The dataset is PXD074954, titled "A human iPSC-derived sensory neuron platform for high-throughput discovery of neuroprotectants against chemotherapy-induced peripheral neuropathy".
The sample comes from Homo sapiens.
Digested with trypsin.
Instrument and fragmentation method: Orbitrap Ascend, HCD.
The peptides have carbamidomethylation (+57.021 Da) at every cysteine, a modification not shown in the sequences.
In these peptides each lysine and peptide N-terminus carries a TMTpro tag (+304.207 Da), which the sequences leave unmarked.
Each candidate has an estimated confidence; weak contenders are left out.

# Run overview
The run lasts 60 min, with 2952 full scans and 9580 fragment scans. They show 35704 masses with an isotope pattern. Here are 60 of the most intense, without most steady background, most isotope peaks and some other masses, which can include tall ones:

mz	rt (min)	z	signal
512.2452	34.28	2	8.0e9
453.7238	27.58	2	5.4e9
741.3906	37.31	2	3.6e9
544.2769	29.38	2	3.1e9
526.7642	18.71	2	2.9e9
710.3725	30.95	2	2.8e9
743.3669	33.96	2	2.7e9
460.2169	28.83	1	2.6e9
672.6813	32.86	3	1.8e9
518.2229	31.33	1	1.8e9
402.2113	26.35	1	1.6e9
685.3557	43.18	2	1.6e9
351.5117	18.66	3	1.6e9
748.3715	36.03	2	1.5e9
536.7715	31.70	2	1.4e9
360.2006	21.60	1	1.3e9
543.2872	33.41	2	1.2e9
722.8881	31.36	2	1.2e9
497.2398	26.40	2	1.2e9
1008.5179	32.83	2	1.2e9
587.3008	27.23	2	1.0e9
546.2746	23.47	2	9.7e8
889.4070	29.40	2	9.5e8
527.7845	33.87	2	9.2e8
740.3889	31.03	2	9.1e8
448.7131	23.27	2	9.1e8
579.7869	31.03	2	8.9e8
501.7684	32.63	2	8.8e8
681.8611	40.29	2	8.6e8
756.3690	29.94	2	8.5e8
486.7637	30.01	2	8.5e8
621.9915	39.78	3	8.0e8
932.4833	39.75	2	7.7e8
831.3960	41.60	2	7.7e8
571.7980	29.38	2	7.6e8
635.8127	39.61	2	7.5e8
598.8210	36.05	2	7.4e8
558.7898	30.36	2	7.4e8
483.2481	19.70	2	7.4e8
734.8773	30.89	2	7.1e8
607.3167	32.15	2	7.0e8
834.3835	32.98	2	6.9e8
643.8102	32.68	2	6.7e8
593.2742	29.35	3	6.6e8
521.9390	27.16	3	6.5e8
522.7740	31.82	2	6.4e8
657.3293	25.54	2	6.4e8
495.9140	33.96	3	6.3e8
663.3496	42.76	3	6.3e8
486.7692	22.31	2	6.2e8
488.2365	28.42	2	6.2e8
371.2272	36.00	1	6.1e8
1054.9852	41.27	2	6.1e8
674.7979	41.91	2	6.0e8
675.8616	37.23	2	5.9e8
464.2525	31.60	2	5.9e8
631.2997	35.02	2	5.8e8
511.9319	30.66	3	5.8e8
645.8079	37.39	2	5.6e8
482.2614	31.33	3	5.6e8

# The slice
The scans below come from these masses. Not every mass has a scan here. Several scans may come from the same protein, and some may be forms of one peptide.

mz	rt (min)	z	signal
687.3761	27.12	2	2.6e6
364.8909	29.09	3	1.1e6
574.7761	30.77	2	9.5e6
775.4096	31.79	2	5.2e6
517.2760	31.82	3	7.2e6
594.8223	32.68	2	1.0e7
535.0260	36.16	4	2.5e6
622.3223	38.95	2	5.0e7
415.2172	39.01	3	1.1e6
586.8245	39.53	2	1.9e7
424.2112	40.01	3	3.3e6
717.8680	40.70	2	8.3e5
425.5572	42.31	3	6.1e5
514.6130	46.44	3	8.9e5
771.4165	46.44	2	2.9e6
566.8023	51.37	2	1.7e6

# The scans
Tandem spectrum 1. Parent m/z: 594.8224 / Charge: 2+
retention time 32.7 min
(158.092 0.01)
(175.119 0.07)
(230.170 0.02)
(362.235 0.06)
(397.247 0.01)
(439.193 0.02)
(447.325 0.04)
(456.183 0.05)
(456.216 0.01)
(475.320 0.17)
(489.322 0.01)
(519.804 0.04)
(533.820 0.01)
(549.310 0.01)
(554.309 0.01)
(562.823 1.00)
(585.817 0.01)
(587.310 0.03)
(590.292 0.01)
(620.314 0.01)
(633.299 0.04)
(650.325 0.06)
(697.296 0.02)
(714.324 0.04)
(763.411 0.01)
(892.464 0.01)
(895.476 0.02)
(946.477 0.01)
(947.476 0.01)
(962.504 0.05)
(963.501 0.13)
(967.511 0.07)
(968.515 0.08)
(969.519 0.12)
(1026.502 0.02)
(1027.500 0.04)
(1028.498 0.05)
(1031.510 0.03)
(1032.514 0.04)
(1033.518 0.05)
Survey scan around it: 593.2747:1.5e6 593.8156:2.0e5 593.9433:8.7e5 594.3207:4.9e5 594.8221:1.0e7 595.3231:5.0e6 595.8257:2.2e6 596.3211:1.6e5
Top hit: GLPPS(-18.01)M(+15.99)ER
ID confidence: very weak, 35%
Protein: RNA-binding motif protein, X chromosome (RBMX, P38159), if the peptide is right
Peak assignments: 158.092: y1-NH3+ | 175.119: y1+ | 362.235: b1+ | 447.325: a2+ | 475.320: b2+ | 562.823: p-CH4SO++ | 585.817: p-H2O++ | 650.325: y6-CH4SO+ | 697.296: y6-NH3+ | 714.324: y6+ | 763.411: y7-CH4SO+

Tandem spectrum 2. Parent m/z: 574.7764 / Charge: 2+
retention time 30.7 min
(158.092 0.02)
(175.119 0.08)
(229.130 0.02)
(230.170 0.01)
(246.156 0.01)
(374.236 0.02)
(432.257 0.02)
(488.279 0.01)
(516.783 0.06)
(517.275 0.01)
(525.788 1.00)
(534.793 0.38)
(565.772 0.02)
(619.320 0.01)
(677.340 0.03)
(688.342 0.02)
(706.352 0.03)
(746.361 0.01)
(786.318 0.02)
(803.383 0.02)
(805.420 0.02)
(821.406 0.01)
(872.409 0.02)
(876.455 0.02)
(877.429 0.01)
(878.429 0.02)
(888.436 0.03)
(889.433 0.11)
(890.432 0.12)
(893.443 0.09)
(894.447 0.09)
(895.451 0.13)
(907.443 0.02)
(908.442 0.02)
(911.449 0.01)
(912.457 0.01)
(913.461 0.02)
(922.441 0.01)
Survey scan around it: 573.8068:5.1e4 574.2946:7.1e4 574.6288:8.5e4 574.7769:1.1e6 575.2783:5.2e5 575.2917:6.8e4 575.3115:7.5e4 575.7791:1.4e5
Top hit: S(+79.97)NMSVAR
ID confidence: very strong, 99%
Protein: Death-associated protein kinase 1 (DAPK1, P53355)
Peak assignments: 158.092: y1-NH3+ | 175.119: y1+ | 229.130: y2-NH3+ | 246.156: y2+ | 432.257: y4+ | 488.279: b2-H3PO4+ | 525.788: p-H3PO4++ | 565.772: p-H2O++ | 619.320: b3-H3PO4+ | 677.340: y6+ | 706.352: b4-H3PO4+ | 786.318: b4-H2O+ | 805.420: b5-H3PO4+ | 876.455: b6-H3PO4+

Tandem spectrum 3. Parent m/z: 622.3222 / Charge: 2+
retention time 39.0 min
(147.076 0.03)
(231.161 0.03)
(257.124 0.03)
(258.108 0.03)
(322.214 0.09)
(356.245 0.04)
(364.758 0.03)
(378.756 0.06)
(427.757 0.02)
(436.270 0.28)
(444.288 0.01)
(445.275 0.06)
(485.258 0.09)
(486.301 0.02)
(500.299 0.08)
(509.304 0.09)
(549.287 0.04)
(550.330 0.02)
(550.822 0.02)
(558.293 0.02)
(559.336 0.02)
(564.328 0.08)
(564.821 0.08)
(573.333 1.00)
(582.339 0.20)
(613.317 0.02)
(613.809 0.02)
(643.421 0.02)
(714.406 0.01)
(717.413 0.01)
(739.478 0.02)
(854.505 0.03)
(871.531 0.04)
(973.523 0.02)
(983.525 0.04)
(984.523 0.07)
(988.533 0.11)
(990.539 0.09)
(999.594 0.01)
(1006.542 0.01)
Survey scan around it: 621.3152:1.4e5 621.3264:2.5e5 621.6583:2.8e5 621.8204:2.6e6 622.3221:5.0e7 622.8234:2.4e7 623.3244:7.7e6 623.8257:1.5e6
Top hit: RIS(+79.97)LDQQ
ID confidence: very strong, 99%
Protein: RING finger and CHY zinc finger domain-containing protein 1 (RCHY1, Q96PM5)
Peak assignments: 147.076: y1+ | 257.124: y2-H2O+ | 258.108: y2-NH3+ | 378.756: b4-H3PO4++ | 436.270: b5-H3PO4++ | 485.258: b5++ | 500.299: b6-H3PO4++ | 549.287: b6++ | 573.333: p-H3PO4++ | 613.317: p-H2O++ | 613.809: p-NH3++ | 643.421: b3-H3PO4+ | 871.531: b5-H3PO4+ | 999.594: b6-H3PO4+

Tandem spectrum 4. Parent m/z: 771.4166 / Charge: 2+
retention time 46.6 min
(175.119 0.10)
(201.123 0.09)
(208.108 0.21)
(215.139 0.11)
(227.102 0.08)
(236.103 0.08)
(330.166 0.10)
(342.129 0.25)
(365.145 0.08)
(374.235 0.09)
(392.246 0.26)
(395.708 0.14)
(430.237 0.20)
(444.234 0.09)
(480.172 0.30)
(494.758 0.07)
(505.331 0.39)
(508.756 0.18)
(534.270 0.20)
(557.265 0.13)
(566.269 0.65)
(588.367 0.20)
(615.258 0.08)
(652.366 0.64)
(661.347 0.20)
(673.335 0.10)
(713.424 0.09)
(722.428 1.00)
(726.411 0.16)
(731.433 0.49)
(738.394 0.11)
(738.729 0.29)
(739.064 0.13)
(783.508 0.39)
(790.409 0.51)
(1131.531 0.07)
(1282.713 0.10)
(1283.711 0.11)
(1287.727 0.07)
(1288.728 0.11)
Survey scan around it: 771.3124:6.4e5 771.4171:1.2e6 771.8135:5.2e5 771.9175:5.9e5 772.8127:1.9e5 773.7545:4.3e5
Top hit: SAES(+79.97)PVLVVTR
ID confidence: strong, 90%
Protein: Zinc finger protein 407 (ZNF407, Q9C0G0)
Peak assignments: 175.119: y1+ | 392.246: b1+ | 661.347: b4-H3PO4+ | 722.428: p-H3PO4++ | 783.508: y7+

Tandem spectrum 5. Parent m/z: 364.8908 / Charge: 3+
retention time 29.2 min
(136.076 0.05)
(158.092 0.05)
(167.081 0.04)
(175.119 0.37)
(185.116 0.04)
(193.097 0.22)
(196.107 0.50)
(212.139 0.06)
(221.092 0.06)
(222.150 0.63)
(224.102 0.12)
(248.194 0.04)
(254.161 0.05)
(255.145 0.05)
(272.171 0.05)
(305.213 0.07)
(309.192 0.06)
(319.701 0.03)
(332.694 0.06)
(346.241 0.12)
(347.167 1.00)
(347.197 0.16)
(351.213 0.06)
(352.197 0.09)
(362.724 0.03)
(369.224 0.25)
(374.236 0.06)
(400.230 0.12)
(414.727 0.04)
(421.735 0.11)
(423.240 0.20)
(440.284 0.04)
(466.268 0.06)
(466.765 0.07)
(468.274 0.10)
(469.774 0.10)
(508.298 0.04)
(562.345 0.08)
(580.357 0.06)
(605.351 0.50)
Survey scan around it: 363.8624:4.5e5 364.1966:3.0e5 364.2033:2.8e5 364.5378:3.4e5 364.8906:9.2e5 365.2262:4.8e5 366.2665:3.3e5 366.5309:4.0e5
Top hit: S(-18.01)PPRPPR
ID confidence: strong, 90%
Protein: Cyclin-dependent kinase 11A (CDK11A, Q9UQ88) (or a close relative)
Peak assignments: 158.092: y1-NH3+ | 175.119: y1+ | 185.116: y3++ | 254.161: y2-H2O+ | 255.145: y2-NH3+ | 272.171: y2+ | 305.213: intact tag | 346.241: a1+ | 351.213: y3-H2O+ | 352.197: y3-NH3+ | 362.724: b4++ | 369.224: y3+ | 374.236: b1+ | 508.298: y4-NH3+ | 605.351: y5-NH3+

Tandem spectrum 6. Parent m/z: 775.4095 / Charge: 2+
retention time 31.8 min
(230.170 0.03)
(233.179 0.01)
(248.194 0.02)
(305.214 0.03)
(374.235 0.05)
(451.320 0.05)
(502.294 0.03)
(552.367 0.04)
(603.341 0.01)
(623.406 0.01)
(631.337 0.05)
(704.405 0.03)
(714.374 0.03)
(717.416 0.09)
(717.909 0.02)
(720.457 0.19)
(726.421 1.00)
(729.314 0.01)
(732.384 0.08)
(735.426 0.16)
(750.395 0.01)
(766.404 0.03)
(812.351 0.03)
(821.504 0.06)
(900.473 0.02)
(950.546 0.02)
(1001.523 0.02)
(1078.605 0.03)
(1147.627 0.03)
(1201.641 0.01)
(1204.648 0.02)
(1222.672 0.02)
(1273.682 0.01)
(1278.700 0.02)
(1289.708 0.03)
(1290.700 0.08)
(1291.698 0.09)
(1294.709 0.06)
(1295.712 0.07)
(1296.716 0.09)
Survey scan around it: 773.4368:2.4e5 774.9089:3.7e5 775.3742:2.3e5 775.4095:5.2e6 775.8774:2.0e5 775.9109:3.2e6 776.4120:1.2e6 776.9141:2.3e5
Top hit: S(+79.97)QETPATK
ID confidence: very strong, 99%
Protein: U1 small nuclear ribonucleoprotein A (SNRPA, P09012)
Peak assignments: 305.214: intact tag | 451.320: y1+ | 502.294: b2-H3PO4+ | 552.367: y2+ | 623.406: y3+ | 631.337: b3-H3PO4+ | 720.457: y4+ | 726.421: p-H3PO4++ | 729.314: b3+ | 732.384: b4-H3PO4+ | 766.404: p-H2O++ | 812.351: b4-H2O+ | 821.504: y5+ | 900.473: b6-H3PO4+ | 950.546: y6+ | 1001.523: b7-H3PO4+ | 1078.605: y7+

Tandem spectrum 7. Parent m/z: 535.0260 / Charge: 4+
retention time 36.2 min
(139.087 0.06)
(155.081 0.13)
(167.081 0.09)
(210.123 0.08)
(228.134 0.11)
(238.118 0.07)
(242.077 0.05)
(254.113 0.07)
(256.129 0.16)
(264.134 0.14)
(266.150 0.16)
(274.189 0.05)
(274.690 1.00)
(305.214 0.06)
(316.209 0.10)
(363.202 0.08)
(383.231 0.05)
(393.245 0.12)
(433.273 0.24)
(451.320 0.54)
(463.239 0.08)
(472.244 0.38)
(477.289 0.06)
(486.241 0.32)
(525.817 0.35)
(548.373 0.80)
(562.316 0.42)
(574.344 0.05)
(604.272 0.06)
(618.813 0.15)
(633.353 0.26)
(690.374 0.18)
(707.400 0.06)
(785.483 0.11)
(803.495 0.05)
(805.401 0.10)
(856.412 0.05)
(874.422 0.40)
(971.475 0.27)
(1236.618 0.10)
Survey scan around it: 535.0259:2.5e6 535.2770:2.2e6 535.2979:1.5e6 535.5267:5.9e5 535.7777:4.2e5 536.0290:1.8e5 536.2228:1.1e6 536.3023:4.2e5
Top hit: QEAGDS(+79.97)PPPAPGTPK
ID confidence: weak, 50%
Also possible: QEAGDSPPPAPGT(+79.97)PK, weak, 50%
The site of the modification is ambiguous.
Protein: Transcription initiation factor TFIID subunit 6 (TAF6, P49848)
Peak assignments, taking the likeliest candidate: 155.081: internal PG | 238.118: internal PGT-H2O | 256.129: internal PGT | 266.150: internal PPA | 274.690: y2++ | 305.214: intact tag | 316.209: y3-H2O++ | 363.202: internal PPPA | 393.245: y5-H2O++ | 433.273: b1+ | 451.320: y1+ | 477.289: y7-H2O++ | 525.817: y8-H2O++ | 548.373: y2+ | 562.316: b2+ | 574.344: y9-H2O++ | 633.353: b3+ | 690.374: b4+ | 785.483: y5-H2O+ | 803.495: y5+ | 805.401: b5+ | 874.422: b6-H3PO4+ | 971.475: b7-H3PO4+ | 1236.618: b10-H3PO4+

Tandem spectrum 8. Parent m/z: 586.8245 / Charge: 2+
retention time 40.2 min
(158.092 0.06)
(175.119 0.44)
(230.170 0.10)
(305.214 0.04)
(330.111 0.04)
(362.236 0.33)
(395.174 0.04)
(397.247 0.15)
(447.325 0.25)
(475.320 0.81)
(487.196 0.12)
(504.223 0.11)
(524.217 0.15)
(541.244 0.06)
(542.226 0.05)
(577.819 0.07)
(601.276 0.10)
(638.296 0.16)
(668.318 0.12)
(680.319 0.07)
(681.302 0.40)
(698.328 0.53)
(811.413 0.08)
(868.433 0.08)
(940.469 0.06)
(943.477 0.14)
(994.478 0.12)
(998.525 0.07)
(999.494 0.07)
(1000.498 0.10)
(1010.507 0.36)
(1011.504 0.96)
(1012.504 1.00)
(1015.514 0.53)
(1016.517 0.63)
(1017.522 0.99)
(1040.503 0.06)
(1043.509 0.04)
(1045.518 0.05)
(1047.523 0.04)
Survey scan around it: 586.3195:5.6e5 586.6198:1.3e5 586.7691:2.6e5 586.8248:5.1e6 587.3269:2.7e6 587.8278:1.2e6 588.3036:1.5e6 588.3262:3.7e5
Top hit: GLPPS(-18.01)MER
ID confidence: strong, 85%
Protein: RNA-binding motif protein, X chromosome (RBMX, P38159)
Peak assignments: 158.092: y1-NH3+ | 175.119: y1+ | 305.214: intact tag | 330.111: internal S(-18.01)ME | 362.236: b1+ | 395.174: internal PPS(-18.01)M | 447.325: a2+ | 475.320: b2+ | 487.196: y4-NH3+ | 504.223: y4+ | 524.217: internal PPS(-18.01)ME | 577.819: p-H2O++ | 601.276: y5+ | 680.319: y6-H2O+ | 681.302: y6-NH3+ | 698.328: y6+ | 811.413: y7+ | 998.525: b7+

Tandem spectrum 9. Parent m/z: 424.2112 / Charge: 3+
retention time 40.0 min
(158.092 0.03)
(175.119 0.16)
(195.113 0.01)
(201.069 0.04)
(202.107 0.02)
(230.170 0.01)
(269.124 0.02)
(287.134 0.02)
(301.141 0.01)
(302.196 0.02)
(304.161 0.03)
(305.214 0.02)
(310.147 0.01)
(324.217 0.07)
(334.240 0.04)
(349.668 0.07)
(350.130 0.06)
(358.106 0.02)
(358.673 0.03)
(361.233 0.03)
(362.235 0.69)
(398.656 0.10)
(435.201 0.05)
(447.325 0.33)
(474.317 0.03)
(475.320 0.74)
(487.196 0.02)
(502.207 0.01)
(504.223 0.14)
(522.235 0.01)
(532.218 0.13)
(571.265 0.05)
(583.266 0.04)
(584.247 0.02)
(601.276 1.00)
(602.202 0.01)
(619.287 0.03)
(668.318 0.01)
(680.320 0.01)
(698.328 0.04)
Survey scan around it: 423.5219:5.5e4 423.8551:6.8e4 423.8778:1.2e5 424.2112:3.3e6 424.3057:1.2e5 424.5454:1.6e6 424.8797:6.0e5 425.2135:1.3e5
Against scan 8, the neutral mass is about 97.98 Da heavier. Shared peaks include that scan's b1+, b2+ and y1+. Shifted by that mass: scan 8's y4+ to 602.202.
Top hit: GLPPS(+79.97)MER
ID confidence: very strong, 99%
Protein: RNA-binding motif protein, X chromosome (RBMX, P38159)
Peak assignments: 158.092: y1-NH3+ | 175.119: y1+ | 195.113: internal PP | 287.134: y2-NH3+ | 301.141: y5-H3PO4++ | 304.161: y2+ | 305.214: intact tag | 334.240: a1+ | 349.668: y6-H3PO4++ | 350.130: y5++ | 362.235: b1+ | 398.656: y6++ | 435.201: y3+ | 447.325: a2+ | 475.320: b2+ | 504.223: y4-H3PO4+ | 601.276: y5-H3PO4+ | 602.202: y4+ | 698.328: y6-H3PO4+

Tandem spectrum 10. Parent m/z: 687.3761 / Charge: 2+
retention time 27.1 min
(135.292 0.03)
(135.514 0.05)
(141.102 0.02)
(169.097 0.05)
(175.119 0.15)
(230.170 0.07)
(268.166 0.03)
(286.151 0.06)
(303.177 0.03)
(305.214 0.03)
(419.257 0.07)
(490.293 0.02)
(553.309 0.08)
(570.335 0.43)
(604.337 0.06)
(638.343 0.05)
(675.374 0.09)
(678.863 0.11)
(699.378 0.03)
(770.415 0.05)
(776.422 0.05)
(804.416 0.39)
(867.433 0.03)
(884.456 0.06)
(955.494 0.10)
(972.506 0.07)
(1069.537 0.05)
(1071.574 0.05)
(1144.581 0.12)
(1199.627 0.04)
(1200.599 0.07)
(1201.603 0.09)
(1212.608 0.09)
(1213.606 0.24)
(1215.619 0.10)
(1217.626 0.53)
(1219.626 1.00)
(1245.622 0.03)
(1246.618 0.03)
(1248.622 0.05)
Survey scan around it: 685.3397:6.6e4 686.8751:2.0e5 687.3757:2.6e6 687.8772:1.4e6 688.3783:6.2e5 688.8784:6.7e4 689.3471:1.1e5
Top hit: NANAEPAVQR
ID confidence: very strong, 99%
Protein: CD99 antigen (CD99, P14209)
Peak assignments: 141.102: internal PA-CO | 169.097: internal PA | 175.119: y1+ | 268.166: internal PAV | 286.151: y2-NH3+ | 303.177: y2+ | 305.214: intact tag | 419.257: b1+ | 490.293: b2+ | 553.309: y5-NH3+ | 570.335: y5+ | 604.337: b3+ | 675.374: b4+ | 678.863: p-NH3++ | 699.378: y6+ | 770.415: y7+ | 776.422: a5+ | 804.416: b5+ | 867.433: y8-NH3+ | 884.456: y8+ | 955.494: y9+ | 972.506: b7+ | 1071.574: b8+ | 1199.627: b9+

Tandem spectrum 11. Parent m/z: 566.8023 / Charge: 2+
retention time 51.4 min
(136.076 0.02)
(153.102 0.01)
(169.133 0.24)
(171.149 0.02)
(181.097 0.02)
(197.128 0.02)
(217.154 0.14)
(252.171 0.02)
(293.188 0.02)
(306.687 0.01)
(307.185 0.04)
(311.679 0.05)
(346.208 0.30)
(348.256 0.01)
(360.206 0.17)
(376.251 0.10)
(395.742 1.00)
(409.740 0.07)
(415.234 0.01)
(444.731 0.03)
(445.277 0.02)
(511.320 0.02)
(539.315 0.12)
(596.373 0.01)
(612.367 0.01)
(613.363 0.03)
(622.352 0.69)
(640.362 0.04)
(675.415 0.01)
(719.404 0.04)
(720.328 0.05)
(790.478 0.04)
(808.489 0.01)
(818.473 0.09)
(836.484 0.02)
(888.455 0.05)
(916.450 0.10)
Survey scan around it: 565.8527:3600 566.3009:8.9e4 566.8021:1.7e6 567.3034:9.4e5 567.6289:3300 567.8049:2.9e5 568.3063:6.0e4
Top hit: AYT(+79.97)PVVV
ID confidence: very strong, 99%
Protein: Cyclin-dependent kinase 11A (CDK11A, Q9UQ88) (or a close relative)
Peak assignments: 136.076: Imm-Y | 217.154: y2+ | 348.256: a1+ | 376.251: b1+ | 511.320: a2+ | 539.315: b2+ | 622.352: b3-H3PO4+ | 719.404: b4-H3PO4+ | 720.328: b3+ | 818.473: b5-H3PO4+ | 888.455: a5+ | 916.450: b5+

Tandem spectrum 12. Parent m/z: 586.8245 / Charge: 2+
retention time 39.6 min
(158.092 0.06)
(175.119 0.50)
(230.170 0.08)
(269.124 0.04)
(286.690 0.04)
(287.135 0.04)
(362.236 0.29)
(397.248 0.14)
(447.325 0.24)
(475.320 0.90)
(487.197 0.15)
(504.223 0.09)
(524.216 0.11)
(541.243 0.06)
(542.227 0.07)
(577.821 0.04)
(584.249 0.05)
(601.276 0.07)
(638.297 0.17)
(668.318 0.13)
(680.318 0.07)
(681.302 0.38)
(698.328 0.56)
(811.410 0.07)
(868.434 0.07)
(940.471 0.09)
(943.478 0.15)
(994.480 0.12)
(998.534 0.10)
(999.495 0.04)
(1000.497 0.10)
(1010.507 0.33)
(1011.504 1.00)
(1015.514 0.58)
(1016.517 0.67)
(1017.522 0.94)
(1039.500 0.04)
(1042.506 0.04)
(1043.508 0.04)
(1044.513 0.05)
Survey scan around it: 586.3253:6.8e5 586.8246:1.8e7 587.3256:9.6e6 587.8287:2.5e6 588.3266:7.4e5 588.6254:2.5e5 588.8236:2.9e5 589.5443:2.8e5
The same precursor as scan 8. The peaks in common include that scan's b1+, b2+, b7+, y1+, y4+, y5+, y6+ and y7+.
Top hit: GLPPS(-18.01)MER
ID confidence: moderate, 75%
Also possible: GLPPSME(-18.01)R, very weak, 15%
The site of the modification is ambiguous.
Protein: RNA-binding motif protein, X chromosome (RBMX, P38159)
Peak assignments, taking the likeliest candidate: 158.092: y1-NH3+ | 175.119: y1+ | 287.135: y2-NH3+ | 362.236: b1+ | 447.325: a2+ | 475.320: b2+ | 487.197: y4-NH3+ | 504.223: y4+ | 524.216: internal PPS(-18.01)ME | 577.821: p-H2O++ | 584.249: y5-NH3+ | 601.276: y5+ | 680.318: y6-H2O+ | 681.302: y6-NH3+ | 698.328: y6+ | 811.410: y7+ | 998.534: b7+

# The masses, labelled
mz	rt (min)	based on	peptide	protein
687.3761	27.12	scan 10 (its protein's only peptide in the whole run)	NANAEPAVQR	CD99 (rests on one peptide)
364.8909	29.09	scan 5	S(-18.01)PPRPPR	CDK11A (or a close relative)
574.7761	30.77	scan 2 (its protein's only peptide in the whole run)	S(+79.97)NMSVAR	DAPK1 (rests on one peptide)
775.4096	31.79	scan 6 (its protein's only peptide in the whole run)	S(+79.97)QETPATK	SNRPA (rests on one peptide)
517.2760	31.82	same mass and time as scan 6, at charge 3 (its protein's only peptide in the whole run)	S(+79.97)QETPATK	SNRPA (rests on one peptide)
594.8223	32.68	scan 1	GLPPS(-18.01)M(+15.99)ER (only a guess)	RBMX, if the peptide is right
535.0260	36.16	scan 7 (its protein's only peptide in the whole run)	QEAGDS(+79.97)PPPAPGTPK (site uncertain)	TAF6 (rests on one peptide)
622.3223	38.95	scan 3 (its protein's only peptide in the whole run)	RIS(+79.97)LDQQ	RCHY1 (rests on one peptide)
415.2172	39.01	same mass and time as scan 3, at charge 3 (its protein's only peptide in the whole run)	RIS(+79.97)LDQQ	RCHY1 (rests on one peptide)
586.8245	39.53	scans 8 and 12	GLPPS(-18.01)MER	RBMX
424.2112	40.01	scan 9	GLPPS(+79.97)MER	RBMX
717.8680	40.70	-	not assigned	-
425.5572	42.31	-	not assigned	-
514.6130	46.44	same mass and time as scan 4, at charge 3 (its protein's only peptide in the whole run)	SAES(+79.97)PVLVVTR	ZNF407 (rests on one peptide)
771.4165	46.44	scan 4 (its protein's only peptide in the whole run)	SAES(+79.97)PVLVVTR	ZNF407 (rests on one peptide)
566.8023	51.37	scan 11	AYT(+79.97)PVVV	CDK11A (or a close relative)

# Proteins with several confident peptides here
- Scans 5 and 11: 2 peptides of Cyclin-dependent kinase 11A (CDK11A, Q9UQ88). These scans cover residues 222-228 and 581-587 of its 783 residues. Each could also come from a close relative.